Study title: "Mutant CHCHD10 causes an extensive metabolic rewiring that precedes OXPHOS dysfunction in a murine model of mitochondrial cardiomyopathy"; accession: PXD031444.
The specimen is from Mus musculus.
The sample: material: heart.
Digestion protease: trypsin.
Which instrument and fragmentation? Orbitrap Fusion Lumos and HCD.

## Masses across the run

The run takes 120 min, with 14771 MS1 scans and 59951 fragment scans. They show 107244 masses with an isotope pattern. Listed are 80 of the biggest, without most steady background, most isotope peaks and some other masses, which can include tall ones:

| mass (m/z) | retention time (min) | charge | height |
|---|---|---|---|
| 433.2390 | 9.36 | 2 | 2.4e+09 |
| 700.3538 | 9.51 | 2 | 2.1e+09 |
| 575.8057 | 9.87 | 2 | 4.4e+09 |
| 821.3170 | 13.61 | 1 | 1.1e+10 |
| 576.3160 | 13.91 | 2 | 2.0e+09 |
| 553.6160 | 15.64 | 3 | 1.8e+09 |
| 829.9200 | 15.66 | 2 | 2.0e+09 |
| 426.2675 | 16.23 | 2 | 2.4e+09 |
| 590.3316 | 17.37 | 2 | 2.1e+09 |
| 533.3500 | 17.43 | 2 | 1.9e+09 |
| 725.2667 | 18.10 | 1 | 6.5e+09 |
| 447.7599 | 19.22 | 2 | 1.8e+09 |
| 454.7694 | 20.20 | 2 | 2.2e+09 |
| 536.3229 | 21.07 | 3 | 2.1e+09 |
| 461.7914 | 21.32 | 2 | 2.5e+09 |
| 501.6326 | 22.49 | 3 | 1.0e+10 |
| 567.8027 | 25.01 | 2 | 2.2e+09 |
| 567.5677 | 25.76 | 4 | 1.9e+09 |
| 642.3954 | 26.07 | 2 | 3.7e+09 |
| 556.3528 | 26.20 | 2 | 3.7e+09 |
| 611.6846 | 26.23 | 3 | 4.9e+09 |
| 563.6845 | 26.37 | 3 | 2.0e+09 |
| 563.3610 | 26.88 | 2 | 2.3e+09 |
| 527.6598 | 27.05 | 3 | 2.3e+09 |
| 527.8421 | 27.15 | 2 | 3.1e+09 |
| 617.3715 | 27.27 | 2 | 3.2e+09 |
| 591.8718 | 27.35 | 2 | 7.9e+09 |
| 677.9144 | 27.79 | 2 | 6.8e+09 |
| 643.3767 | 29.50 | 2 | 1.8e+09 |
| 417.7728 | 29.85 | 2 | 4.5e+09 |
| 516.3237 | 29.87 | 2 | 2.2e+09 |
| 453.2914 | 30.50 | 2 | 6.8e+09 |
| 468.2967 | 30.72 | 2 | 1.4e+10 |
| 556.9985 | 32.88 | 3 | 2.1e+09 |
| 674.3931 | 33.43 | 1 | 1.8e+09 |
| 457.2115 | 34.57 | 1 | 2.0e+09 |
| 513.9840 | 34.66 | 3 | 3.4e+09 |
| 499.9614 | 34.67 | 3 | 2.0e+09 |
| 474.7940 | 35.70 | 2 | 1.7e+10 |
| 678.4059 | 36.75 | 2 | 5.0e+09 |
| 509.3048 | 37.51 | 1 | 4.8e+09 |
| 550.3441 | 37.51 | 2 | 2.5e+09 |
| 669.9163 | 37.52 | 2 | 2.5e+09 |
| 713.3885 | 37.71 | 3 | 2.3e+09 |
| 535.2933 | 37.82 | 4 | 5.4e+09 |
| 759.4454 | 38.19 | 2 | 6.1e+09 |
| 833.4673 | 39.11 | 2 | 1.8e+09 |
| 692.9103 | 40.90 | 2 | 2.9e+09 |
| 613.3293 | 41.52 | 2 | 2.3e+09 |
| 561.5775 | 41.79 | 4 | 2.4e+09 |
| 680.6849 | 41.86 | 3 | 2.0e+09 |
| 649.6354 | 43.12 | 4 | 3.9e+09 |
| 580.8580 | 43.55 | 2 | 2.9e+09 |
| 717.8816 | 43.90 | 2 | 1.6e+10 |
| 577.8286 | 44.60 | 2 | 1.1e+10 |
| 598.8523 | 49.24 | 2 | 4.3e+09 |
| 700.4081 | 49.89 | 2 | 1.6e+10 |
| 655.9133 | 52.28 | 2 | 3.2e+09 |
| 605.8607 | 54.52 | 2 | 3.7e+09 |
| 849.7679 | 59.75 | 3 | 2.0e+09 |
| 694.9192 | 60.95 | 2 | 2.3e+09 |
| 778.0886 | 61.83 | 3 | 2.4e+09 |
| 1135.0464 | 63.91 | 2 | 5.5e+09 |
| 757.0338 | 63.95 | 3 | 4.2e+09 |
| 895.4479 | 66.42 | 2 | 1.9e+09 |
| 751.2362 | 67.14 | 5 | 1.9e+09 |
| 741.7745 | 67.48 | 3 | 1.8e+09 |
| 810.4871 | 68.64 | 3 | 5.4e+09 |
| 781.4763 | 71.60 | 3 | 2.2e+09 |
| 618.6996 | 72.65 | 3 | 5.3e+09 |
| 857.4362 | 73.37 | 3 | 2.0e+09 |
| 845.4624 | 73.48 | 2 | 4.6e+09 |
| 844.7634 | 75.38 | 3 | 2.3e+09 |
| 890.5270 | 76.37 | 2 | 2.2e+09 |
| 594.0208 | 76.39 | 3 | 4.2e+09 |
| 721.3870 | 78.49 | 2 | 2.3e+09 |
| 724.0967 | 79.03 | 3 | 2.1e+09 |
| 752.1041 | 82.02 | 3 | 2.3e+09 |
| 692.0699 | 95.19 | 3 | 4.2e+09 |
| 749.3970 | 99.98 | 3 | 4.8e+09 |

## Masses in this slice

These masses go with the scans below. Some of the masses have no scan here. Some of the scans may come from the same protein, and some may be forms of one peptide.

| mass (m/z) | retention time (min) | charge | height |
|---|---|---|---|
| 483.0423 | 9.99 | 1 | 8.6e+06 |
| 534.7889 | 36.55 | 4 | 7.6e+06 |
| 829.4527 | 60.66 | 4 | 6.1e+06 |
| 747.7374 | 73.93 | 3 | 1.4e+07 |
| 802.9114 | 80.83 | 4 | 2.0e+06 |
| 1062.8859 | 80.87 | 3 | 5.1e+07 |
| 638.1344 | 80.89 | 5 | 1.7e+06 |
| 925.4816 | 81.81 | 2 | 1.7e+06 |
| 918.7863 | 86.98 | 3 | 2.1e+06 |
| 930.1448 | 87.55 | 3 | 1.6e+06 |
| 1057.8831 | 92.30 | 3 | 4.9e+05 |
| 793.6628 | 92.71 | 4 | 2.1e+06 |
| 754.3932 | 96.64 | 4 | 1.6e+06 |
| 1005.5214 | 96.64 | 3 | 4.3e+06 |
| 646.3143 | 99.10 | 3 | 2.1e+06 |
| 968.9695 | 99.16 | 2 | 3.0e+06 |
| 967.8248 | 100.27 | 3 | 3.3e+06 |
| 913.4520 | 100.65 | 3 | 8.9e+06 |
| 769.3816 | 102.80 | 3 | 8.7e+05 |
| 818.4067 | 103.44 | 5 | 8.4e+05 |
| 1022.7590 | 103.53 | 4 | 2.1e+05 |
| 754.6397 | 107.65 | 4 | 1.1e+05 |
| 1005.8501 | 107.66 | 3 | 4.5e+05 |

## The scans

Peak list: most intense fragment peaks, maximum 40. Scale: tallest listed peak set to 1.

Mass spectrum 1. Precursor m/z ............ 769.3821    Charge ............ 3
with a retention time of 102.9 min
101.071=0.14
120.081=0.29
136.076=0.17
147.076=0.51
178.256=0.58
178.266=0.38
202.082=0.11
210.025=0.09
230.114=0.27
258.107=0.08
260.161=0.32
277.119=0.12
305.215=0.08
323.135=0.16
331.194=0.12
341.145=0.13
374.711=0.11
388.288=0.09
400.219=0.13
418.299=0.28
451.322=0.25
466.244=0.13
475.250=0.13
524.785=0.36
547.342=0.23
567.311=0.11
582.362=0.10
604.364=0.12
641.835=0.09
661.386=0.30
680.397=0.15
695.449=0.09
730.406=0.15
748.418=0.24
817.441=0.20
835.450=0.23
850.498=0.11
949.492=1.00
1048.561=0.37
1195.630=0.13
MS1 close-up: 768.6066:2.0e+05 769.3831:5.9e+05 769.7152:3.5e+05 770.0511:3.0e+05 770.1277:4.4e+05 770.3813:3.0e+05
Leading candidate: (+304.21)-IEGGSSNVFSMFEQTQIQ
Match confidence: 0.99
Also possible: none close
From: Myosin regulatory light chain 2, ventricular/cardiac muscle isoform (Myl2, P51667)
Annotated peaks:
101.071: Imm-Q
120.081: Imm-F
147.076: y1
202.082: int. SN
230.114: int. QT
258.107: int. EQ
260.161: y2
277.119: int. FE
305.215: tag ion
418.299: b1
547.342: b2
604.364: b3
661.386: b4
730.406: b5-H2O
748.418: b5
817.441: b6-H2O
835.450: b6
949.492: b7
1048.561: b8
1195.630: b9

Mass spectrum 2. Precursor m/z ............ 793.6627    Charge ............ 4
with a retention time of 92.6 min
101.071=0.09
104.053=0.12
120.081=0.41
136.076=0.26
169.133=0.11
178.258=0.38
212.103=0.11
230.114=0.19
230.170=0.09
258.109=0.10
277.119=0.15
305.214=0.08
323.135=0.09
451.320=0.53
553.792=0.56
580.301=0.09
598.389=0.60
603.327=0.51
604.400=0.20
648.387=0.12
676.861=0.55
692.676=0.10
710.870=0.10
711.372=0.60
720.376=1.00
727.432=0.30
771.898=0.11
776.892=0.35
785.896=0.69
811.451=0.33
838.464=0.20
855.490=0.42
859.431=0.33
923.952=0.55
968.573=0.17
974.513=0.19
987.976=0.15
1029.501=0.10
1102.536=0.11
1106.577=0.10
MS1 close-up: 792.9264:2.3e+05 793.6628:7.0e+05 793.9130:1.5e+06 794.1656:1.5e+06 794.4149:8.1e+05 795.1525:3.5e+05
Leading candidate: (+304.21)-RIEGGSSN(+0.98)VFSMFEQTQIQEFK(+304.21)
Match confidence: 0.80
Also possible: none close
From: Myosin regulatory light chain 2, ventricular/cardiac muscle isoform (Myl2, P51667), if the peptide is right
Annotated peaks:
101.071: Imm-Q
104.053: Imm-M
120.081: Imm-F
212.103: int. QT-H2O
230.114: int. QT
258.109: int. EQ
277.119: int. FE
305.214: tag ion
451.320: y1
553.792: b8²⁺
598.389: y2
603.327: b9²⁺
676.861: b10²⁺
711.372: b11-H2O²⁺
720.376: b11²⁺
727.432: y3
776.892: b12-H2O²⁺
785.896: b12²⁺
838.464: y4-NH3
855.490: y4
859.431: b13²⁺
923.952: b14²⁺
968.573: y5
987.976: b15²⁺
1029.501: b16-H2O²⁺
1102.536: b17²⁺
1106.577: b8

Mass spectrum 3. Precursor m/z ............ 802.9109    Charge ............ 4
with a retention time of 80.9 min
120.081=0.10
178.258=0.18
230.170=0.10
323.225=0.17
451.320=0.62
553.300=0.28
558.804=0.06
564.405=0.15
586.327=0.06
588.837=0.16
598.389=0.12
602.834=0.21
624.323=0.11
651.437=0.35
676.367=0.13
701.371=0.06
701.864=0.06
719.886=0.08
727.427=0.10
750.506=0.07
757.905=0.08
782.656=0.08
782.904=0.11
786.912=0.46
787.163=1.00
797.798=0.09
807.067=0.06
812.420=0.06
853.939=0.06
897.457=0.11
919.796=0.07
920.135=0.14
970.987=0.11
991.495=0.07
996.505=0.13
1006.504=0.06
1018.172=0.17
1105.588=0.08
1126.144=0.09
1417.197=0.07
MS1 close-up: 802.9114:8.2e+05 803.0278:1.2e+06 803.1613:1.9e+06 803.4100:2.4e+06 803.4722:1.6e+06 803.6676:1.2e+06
Leading candidate: (+304.21)-RIEGGSSNVFSM(+15.99)FEQTQIQEFK(+304.21) plus a sodium ion in place of a proton (+21.982 Da), site not determined
Match confidence: 0.40
Also possible: none close
From: Myosin regulatory light chain 2, ventricular/cardiac muscle isoform (Myl2, P51667), if the peptide is right
Annotated peaks:
120.081: Imm-F
451.320: y1
553.300: b8²⁺
598.389: y2
602.834: b9²⁺
676.367: b10²⁺
719.886: b11²⁺
727.427: y3
786.912: precursor-CH4SO⁴⁺
787.163: precursor-CH4SO⁴⁺ M+1
812.420: y10²⁺
1105.588: b8

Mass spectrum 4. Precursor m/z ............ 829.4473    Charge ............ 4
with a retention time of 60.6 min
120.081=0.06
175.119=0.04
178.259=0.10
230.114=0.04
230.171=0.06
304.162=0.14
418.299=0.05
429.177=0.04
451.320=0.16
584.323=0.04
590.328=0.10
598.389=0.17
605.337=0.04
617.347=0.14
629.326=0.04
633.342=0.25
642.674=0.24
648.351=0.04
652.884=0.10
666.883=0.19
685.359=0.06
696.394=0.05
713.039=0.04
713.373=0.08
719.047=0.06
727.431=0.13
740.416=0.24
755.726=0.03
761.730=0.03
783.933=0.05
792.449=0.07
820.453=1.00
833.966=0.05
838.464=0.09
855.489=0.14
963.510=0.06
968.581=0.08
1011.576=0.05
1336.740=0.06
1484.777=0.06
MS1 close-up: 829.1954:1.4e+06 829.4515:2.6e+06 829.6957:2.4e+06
Leading candidate: (+304.21)-KRIEGGSSNVFSM(+15.99)FEQTQIQEFK(+304.21)
Match confidence: 0.60
Also possible: K(+304.21)RIEGGSSNVFSM(+15.99)FEQTQIQEFK(+304.21), probability 0.30
The site of the modification is ambiguous.
From: Myosin regulatory light chain 2, ventricular/cardiac muscle isoform (Myl2, P51667)
Annotated peaks, taking the likeliest candidate:
120.081: Imm-F
451.320: y1
598.389: y2
617.347: b9²⁺
666.883: b10²⁺
727.431: y3
740.416: b11²⁺
783.933: b12²⁺
838.464: y4-NH3
855.489: y4
968.581: y5

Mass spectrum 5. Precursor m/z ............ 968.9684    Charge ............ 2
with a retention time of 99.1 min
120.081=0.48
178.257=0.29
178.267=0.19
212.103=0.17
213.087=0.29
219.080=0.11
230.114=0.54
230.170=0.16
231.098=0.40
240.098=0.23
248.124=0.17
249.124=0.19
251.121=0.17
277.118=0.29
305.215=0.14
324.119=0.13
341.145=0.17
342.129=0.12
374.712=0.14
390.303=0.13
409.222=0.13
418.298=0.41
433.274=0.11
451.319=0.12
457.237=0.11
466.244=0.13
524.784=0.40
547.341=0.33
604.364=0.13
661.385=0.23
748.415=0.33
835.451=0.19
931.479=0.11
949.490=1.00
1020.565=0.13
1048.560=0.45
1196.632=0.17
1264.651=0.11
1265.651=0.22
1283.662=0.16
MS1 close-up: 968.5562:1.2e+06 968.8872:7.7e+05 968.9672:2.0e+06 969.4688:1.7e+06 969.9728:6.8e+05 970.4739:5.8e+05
Compared with scan 1, this peptide measures about 369.20 Da lighter. Recurring here: that scan's b1, b2, b3, b4, b5, b6, b7 and b8.
Leading candidate: (+304.21)-IEGGSSNVFSMFEQT
Match confidence: 0.99
Also possible: none close
From: Myosin regulatory light chain 2, ventricular/cardiac muscle isoform (Myl2, P51667)
Annotated peaks:
120.081: Imm-F
219.080: int. SM
230.114: y2-H2O
231.098: y2-NH3
248.124: y2
249.124: int. FE-CO
277.118: int. FE
305.215: tag ion
390.303: a1
418.298: b1
547.341: b2
604.364: b3
661.385: b4
748.415: b5
835.451: b6
931.479: b7-H2O
949.490: b7
1020.565: a8
1048.560: b8
1264.651: b10-H2O

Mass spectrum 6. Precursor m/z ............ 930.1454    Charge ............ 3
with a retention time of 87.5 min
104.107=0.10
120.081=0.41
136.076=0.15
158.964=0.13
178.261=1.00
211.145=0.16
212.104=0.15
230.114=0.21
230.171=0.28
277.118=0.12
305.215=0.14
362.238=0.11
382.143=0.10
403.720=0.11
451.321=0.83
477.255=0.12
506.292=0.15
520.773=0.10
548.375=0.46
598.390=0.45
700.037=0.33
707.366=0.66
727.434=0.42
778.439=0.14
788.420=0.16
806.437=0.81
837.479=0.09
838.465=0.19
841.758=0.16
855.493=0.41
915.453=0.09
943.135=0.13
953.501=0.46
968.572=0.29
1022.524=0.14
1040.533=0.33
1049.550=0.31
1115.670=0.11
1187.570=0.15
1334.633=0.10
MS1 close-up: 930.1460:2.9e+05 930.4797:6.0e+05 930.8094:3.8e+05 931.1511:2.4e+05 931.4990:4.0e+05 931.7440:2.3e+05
Leading candidate: (+304.21)-GGSSNVFSM(+15.99)FEQTQIQEFK(+304.21)
Match confidence: 0.99
Also possible: none close
From: Myosin regulatory light chain 2, ventricular/cardiac muscle isoform (Myl2, P51667)
Annotated peaks:
120.081: Imm-F
212.104: int. QT-H2O
230.114: int. QT
277.118: int. FE
305.215: tag ion
362.238: b1
382.143: int. FSM(+15.99)
451.321: y1
506.292: b3
598.390: y2
707.366: b5
727.434: y3
778.439: a6
788.420: b6-H2O
806.437: b6
837.479: y4-H2O
838.465: y4-NH3
855.493: y4
953.501: b7
968.572: y5
1022.524: b8-H2O
1040.533: b8
1187.570: b9
1334.633: b10

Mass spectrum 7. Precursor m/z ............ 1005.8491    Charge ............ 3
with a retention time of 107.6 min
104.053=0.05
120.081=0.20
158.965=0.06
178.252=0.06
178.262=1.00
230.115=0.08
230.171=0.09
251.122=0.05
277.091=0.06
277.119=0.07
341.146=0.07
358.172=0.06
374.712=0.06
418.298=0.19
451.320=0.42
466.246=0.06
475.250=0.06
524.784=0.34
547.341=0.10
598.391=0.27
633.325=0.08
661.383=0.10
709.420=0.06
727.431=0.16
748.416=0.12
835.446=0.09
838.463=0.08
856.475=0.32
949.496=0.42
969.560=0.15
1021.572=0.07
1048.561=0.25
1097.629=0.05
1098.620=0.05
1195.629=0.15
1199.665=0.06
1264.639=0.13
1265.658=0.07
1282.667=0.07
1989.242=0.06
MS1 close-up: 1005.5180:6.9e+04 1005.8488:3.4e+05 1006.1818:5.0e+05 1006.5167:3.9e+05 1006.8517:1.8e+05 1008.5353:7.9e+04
Relative to scan 1, this peptide measures about 709.40 Da heavier. Shared peaks include that scan's b1, b2, b4, b5, b6, b7, b8 and b9. Moved by the same mass: scan 1's y1 to 856.475 (y4 here), y2 to 969.560 (y5 here).
Leading candidate: (+304.21)-IEGGSSNVFSMFEQTQIQ(+0.98)EFK(+304.21)
Match confidence: 0.99
Also possible: none close
From: Myosin regulatory light chain 2, ventricular/cardiac muscle isoform (Myl2, P51667)
Annotated peaks:
104.053: Imm-M
120.081: Imm-F
230.115: int. QT
277.119: int. FE
358.172: int. QTQ
418.298: b1
451.320: y1
547.341: b2
598.391: y2
661.383: b4
709.420: y3-H2O
727.431: y3
748.416: b5
835.446: b6
838.463: y4-H2O
856.475: y4
949.496: b7
969.560: y5
1048.561: b8
1097.629: y6
1195.629: b9
1264.639: b10-H2O
1282.667: b10

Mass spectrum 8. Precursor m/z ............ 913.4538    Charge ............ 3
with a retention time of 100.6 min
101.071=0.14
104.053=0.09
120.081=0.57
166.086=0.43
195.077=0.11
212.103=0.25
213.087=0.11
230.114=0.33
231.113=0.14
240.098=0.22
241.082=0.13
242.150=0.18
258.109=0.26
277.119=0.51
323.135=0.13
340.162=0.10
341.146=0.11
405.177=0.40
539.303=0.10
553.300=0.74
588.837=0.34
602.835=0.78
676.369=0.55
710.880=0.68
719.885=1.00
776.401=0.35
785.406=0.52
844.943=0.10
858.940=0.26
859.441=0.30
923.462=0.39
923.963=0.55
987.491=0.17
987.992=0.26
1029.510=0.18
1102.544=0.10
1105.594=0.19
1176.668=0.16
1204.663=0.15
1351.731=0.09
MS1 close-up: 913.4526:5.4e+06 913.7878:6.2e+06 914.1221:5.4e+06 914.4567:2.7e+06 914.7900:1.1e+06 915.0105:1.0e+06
Leading candidate: (+304.21)-RIEGGSSNVFSMFEQTQIQEF
Match confidence: 0.90
Also possible: none close
From: Myosin regulatory light chain 2, ventricular/cardiac muscle isoform (Myl2, P51667)
Annotated peaks:
101.071: Imm-Q
104.053: Imm-M
120.081: Imm-F
166.086: y1
212.103: int. QT-H2O
230.114: int. QT
240.098: int. EQ-H2O
242.150: int. QI
258.109: int. EQ
277.119: y2-H2O
405.177: y3-H2O
553.300: b8²⁺
602.835: b9²⁺
676.369: b10²⁺
710.880: b11-H2O²⁺
719.885: b11²⁺
776.401: b12-H2O²⁺
785.406: b12²⁺
858.940: b13²⁺
859.441: b13²⁺ M+1
923.462: b14²⁺
923.963: b14²⁺ M+1
987.491: b15²⁺
987.992: b15²⁺ M+1
1029.510: b16-NH3²⁺
1105.594: b8
1176.668: a9
1204.663: b9
1351.731: b10

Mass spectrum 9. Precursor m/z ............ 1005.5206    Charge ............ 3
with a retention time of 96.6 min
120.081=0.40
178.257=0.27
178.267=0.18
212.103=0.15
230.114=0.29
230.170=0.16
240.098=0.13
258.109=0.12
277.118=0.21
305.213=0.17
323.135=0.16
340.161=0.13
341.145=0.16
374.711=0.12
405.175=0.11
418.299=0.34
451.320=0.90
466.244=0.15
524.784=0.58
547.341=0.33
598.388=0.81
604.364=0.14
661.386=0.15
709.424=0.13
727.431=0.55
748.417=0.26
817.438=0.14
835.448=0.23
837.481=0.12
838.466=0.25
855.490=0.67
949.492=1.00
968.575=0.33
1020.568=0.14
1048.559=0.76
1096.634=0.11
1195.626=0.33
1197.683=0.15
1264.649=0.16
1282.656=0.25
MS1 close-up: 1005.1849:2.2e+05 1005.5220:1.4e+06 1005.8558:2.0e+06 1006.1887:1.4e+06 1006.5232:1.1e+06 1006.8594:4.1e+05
Against scan 7, this peptide measures about 0.99 Da lighter. The peaks in common include scan 7's b6, b7, b8, b9, b10, y1, y2 and y3. Moved by the same mass: scan 7's y4 to 855.490, y5 to 968.575, y6 to 1096.634.
Leading candidate: (+304.21)-IEGGSSNVFSMFEQTQIQEFK(+304.21)
Match confidence: 0.99
Also possible: none close
From: Myosin regulatory light chain 2, ventricular/cardiac muscle isoform (Myl2, P51667)
Annotated peaks:
120.081: Imm-F
212.103: int. QT-H2O
230.114: int. QT
240.098: int. EQ-H2O
258.109: int. EQ
277.118: int. FE
305.213: tag ion
405.175: int. FEQ
418.299: b1
451.320: y1
547.341: b2
598.388: y2
604.364: b3
661.386: b4
709.424: y3-H2O
727.431: y3
748.417: b5
817.438: b6-H2O
835.448: b6
837.481: y4-H2O
838.466: y4-NH3
855.490: y4
949.492: b7
968.575: y5
1020.568: a8
1048.559: b8
1096.634: y6
1195.626: b9
1197.683: y7
1264.649: b10-H2O
1282.656: b10

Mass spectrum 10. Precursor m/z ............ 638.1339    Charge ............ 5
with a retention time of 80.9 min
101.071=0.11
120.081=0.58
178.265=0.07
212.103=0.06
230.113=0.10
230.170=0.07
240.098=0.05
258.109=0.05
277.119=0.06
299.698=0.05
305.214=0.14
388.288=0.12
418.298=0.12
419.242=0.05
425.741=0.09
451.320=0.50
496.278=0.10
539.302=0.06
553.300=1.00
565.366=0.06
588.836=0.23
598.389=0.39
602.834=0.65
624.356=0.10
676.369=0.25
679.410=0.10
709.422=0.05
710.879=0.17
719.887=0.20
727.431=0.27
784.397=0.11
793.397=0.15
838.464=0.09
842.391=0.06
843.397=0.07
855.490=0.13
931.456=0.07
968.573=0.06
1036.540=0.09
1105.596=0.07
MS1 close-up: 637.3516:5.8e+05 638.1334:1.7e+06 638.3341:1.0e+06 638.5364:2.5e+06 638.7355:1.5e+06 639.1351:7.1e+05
Compared with scan 6, the neutral mass is about 398.22 Da heavier. The peaks in common include scan 6's y1, y2, y3, y4 and y5. Shifted by that mass: scan 6's b5 to 1105.596 (b8 here).
Leading candidate: (+304.21)-RIEGGSSNVFSM(+15.99)FEQTQIQEFK(+304.21)
Match confidence: 0.99
Also possible: none close
From: Myosin regulatory light chain 2, ventricular/cardiac muscle isoform (Myl2, P51667)
Annotated peaks:
101.071: Imm-Q
120.081: Imm-F
212.103: int. QT-H2O
230.113: int. QT
240.098: int. EQ-H2O
258.109: int. EQ
277.119: int. FE
299.698: y2²⁺
305.214: tag ion
419.242: y4-H2O²⁺
451.320: y1
496.278: b7²⁺
553.300: b8²⁺
598.389: y2
602.834: b9²⁺
676.369: b10²⁺
709.422: y3-H2O
710.879: b11-H2O²⁺
719.887: b11²⁺
727.431: y3
784.397: b12-H2O²⁺
793.397: b12²⁺
838.464: y4-NH3
855.490: y4
931.456: b14²⁺
968.573: y5
1105.596: b8

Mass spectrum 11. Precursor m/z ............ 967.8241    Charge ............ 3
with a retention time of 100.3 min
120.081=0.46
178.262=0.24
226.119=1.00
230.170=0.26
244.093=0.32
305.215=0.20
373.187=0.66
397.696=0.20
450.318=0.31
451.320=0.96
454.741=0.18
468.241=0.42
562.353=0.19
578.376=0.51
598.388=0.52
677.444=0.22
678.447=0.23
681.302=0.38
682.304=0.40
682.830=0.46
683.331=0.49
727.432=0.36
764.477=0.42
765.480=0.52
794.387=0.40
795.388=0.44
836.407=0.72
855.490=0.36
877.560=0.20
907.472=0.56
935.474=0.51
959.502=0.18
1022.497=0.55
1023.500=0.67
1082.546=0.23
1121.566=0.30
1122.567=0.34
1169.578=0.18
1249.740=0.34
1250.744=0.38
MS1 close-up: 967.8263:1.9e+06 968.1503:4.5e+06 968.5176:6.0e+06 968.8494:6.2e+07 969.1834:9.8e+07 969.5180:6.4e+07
Compared with scan 9, this peptide measures about 113.09 Da lighter. Recurring here: scan 9's y1, y2, y3 and y4. Moved by the same mass: that scan's b7 to 836.407 (b6 here), b8 to 935.474 (b7 here), b9 to 1082.546 (b8 here), b10 to 1169.578 (b9 here).
Leading candidate: (+304.21)-EGGSSNVFSMFEQTQIQEFK(+304.21)
Match confidence: 0.90
Also possible: none close
From: Myosin regulatory light chain 2, ventricular/cardiac muscle isoform (Myl2, P51667)
Annotated peaks:
120.081: Imm-F
305.215: tag ion
451.320: y1
598.388: y2
727.432: y3
836.407: b6
855.490: y4
935.474: b7
1082.546: b8
1169.578: b9

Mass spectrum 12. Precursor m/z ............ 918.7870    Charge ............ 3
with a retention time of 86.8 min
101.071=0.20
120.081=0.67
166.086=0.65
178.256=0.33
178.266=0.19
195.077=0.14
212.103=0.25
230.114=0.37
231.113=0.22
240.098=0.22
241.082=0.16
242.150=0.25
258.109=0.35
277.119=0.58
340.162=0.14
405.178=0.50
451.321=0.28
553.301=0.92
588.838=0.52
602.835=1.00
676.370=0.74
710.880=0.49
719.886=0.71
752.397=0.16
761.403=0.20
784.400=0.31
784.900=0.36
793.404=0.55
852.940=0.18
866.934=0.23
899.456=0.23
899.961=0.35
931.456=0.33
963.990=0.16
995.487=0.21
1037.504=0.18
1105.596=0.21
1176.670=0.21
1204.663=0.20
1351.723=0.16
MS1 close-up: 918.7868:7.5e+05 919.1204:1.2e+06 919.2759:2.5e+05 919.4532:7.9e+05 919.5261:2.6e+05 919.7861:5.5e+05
Relative to scan 8, the neutral mass is about 16.00 Da heavier. Shared peaks include that scan's b8, b8²⁺, b9, b9²⁺, b10, b10²⁺, b11²⁺ and y1. Shifted by that mass, divided by the ion's charge: that scan's b12²⁺ to 793.404, b13²⁺ to 866.934, b14²⁺ to 931.456, b15²⁺ to 995.487.
Leading candidate: (+304.21)-RIEGGSSNVFSM(+15.99)FEQTQIQEF
Match confidence: 0.90
Also possible: none close
From: Myosin regulatory light chain 2, ventricular/cardiac muscle isoform (Myl2, P51667)
Annotated peaks:
101.071: Imm-Q
120.081: Imm-F
166.086: y1
212.103: int. QT-H2O
230.114: int. QT
240.098: int. EQ-H2O
242.150: int. QI
258.109: int. EQ
277.119: y2-H2O
405.178: y3-H2O
553.301: b8²⁺
602.835: b9²⁺
676.370: b10²⁺
710.880: b11-H2O²⁺
719.886: b11²⁺
784.400: b12-H2O²⁺
784.900: b12-H2O²⁺ M+1
793.404: b12²⁺
866.934: b13²⁺
931.456: b14²⁺
995.487: b15²⁺
1037.504: b16-NH3²⁺
1105.596: b8
1176.670: a9
1204.663: b9
1351.723: b10

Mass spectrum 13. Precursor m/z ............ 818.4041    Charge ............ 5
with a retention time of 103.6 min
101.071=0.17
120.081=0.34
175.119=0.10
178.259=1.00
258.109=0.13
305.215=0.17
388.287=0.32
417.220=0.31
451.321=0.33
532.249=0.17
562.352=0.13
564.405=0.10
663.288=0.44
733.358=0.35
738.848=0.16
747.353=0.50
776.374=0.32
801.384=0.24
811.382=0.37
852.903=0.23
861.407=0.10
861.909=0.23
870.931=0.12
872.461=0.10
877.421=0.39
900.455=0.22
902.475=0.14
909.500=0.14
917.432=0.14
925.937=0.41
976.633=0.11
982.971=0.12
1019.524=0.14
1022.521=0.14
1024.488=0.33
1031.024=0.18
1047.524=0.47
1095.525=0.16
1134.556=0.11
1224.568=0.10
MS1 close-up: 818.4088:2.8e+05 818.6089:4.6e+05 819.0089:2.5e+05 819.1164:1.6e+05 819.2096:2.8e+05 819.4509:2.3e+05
Leading candidate: RIEGGSSNVFSM(+15.99)FEQTQIQEFK(+304.21)EAFTIMDQNR
Match confidence: 0.90
Also possible: none close
From: Myosin regulatory light chain 2, ventricular/cardiac muscle isoform (Myl2, P51667)
Annotated peaks:
101.071: Imm-Q
120.081: Imm-F
175.119: y1
258.109: int. EQ
305.215: tag ion
417.220: y3
532.249: y4
562.352: int. K(+304.21)E
663.288: y5
776.374: y6
801.384: b8
872.461: a9
877.421: y7
900.455: b9
902.475: y12²⁺
1019.524: a10
1024.488: y8
1031.024: y14²⁺
1047.524: b10
1095.525: y9
1134.556: b11
1224.568: y10

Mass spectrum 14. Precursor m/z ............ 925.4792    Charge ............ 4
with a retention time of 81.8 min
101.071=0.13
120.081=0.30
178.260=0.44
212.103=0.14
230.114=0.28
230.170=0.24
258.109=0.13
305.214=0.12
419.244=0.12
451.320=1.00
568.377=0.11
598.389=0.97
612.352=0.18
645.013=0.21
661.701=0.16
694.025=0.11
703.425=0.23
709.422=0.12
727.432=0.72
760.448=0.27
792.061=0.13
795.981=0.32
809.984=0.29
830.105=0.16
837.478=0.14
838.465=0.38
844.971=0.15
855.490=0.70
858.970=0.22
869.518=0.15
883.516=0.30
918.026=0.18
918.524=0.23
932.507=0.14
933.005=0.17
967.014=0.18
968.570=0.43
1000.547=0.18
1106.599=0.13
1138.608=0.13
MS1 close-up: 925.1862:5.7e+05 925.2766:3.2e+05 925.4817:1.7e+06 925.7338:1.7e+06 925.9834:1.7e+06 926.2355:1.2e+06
Leading candidate: unidentified

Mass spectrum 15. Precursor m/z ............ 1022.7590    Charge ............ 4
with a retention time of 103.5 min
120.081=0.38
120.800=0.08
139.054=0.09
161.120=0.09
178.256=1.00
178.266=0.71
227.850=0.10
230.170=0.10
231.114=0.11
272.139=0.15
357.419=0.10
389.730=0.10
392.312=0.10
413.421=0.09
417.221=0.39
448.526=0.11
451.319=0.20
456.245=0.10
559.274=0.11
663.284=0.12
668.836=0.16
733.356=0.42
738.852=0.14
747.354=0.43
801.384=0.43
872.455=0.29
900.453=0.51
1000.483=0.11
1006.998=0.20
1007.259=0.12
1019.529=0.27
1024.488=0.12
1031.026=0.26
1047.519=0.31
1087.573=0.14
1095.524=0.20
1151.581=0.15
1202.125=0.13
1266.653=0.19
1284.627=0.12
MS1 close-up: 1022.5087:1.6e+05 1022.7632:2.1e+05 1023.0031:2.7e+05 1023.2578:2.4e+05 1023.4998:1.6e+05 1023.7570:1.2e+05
Same neutral mass as scan 13, in a different charge state and at about the same time. The peaks in common include scan 13's b8, b9, b10, y3, y5, y8, y9 and y14²⁺.
Leading candidate: RIEGGSSNVFSM(+15.99)FEQTQIQEFK(+304.21)EAFTIMDQNR
Match confidence: 0.90
Also possible: none close
From: Myosin regulatory light chain 2, ventricular/cardiac muscle isoform (Myl2, P51667)
Annotated peaks:
120.081: Imm-F
272.139: y2-NH3
417.221: y3
559.274: b11-NH3²⁺
663.284: y5
801.384: b8
872.455: a9
900.453: b9
1019.529: a10
1024.488: y8
1031.026: y14²⁺
1047.519: b10
1087.573: y15²⁺
1095.524: y9
1151.581: y16²⁺
1202.125: y17²⁺

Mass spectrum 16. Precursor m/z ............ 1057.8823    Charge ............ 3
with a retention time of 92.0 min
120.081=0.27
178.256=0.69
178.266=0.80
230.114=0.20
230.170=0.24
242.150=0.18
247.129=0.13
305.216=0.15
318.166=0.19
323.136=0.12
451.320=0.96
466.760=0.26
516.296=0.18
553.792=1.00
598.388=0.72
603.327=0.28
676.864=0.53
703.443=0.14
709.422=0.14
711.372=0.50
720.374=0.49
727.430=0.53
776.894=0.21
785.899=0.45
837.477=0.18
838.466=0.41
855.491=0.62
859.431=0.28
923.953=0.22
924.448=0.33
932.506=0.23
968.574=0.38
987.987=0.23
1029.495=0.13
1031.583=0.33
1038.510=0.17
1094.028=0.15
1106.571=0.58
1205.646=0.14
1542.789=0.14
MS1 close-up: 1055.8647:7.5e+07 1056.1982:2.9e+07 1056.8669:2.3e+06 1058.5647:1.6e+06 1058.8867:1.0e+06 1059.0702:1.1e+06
Relative to scan 7, this peptide measures about 156.10 Da heavier. Shared peaks include scan 7's y1, y2 and y3. Shifted by that mass: scan 7's b2 to 703.443 (b3 here).
Leading candidate: (+304.21)-RIEGGSSN(+0.98)VFSMFEQTQIQEFK(+304.21)
Match confidence: 0.95
Also possible: none close
From: Myosin regulatory light chain 2, ventricular/cardiac muscle isoform (Myl2, P51667)
Annotated peaks:
120.081: Imm-F
230.114: int. QT
242.150: int. QI
305.216: tag ion
451.320: y1
553.792: b8²⁺
598.388: y2
603.327: b9²⁺
676.864: b10²⁺
703.443: b3
709.422: y3-H2O
711.372: b11-H2O²⁺
720.374: b11²⁺
727.430: y3
776.894: b12-H2O²⁺
785.899: b12²⁺
837.477: y4-H2O
838.466: y4-NH3
855.491: y4
859.431: b13²⁺
923.953: b14²⁺
924.448: b14²⁺ M+1
968.574: y5
987.987: b15²⁺
1029.495: b16-H2O²⁺
1038.510: b16²⁺
1094.028: b17-NH3²⁺
1106.571: b8
1205.646: b9

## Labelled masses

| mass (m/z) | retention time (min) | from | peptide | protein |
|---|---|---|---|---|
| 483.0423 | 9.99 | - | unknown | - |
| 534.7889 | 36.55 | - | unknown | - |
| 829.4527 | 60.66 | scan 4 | (+304.21)-KRIEGGSSNVFSM(+15.99)FEQTQIQEFK(+304.21) (site uncertain) | Myl2 |
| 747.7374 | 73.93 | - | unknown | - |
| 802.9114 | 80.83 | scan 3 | (+304.21)-RIEGGSSNVFSM(+15.99)FEQTQIQEFK(+304.21), carrying a sodium ion in place of a proton (+21.982 Da) at an undetermined site (only a guess) | Myl2, if the peptide is right |
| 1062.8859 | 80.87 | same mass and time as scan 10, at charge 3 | (+304.21)-RIEGGSSNVFSM(+15.99)FEQTQIQEFK(+304.21) | Myl2 |
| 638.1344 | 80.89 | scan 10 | (+304.21)-RIEGGSSNVFSM(+15.99)FEQTQIQEFK(+304.21) | Myl2 |
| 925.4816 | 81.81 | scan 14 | unknown | - |
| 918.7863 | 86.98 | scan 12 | (+304.21)-RIEGGSSNVFSM(+15.99)FEQTQIQEF | Myl2 |
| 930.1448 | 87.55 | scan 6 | (+304.21)-GGSSNVFSM(+15.99)FEQTQIQEFK(+304.21) | Myl2 |
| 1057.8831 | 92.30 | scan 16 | (+304.21)-RIEGGSSN(+0.98)VFSMFEQTQIQEFK(+304.21) | Myl2 |
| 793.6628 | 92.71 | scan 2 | (+304.21)-RIEGGSSN(+0.98)VFSMFEQTQIQEFK(+304.21) (uncertain) | Myl2, if the peptide is right |
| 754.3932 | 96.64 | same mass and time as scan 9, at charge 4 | (+304.21)-IEGGSSNVFSMFEQTQIQEFK(+304.21) | Myl2 |
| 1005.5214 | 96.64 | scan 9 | (+304.21)-IEGGSSNVFSMFEQTQIQEFK(+304.21) | Myl2 |
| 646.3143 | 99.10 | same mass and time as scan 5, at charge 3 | (+304.21)-IEGGSSNVFSMFEQT | Myl2 |
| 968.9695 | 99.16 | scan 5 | (+304.21)-IEGGSSNVFSMFEQT | Myl2 |
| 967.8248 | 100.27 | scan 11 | (+304.21)-EGGSSNVFSMFEQTQIQEFK(+304.21) | Myl2 |
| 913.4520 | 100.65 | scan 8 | (+304.21)-RIEGGSSNVFSMFEQTQIQEF | Myl2 |
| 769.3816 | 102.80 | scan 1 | (+304.21)-IEGGSSNVFSMFEQTQIQ | Myl2 |
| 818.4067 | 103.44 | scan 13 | RIEGGSSNVFSM(+15.99)FEQTQIQEFK(+304.21)EAFTIMDQNR | Myl2 |
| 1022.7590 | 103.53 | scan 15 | RIEGGSSNVFSM(+15.99)FEQTQIQEFK(+304.21)EAFTIMDQNR | Myl2 |
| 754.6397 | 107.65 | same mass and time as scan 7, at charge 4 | (+304.21)-IEGGSSNVFSMFEQTQIQ(+0.98)EFK(+304.21) | Myl2 |
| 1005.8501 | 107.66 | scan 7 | (+304.21)-IEGGSSNVFSMFEQTQIQ(+0.98)EFK(+304.21) | Myl2 |

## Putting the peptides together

- Scans 1, 4, 5, 6, 7, 8, 9, 10, 11, 12, 13, 15 and 16: 9 peptides of Myosin regulatory light chain 2, ventricular/cardiac muscle isoform (Myl2, P51667). These scans cover residues 8-40 of its 166 residues. Scans 2 and 3 may belong here too.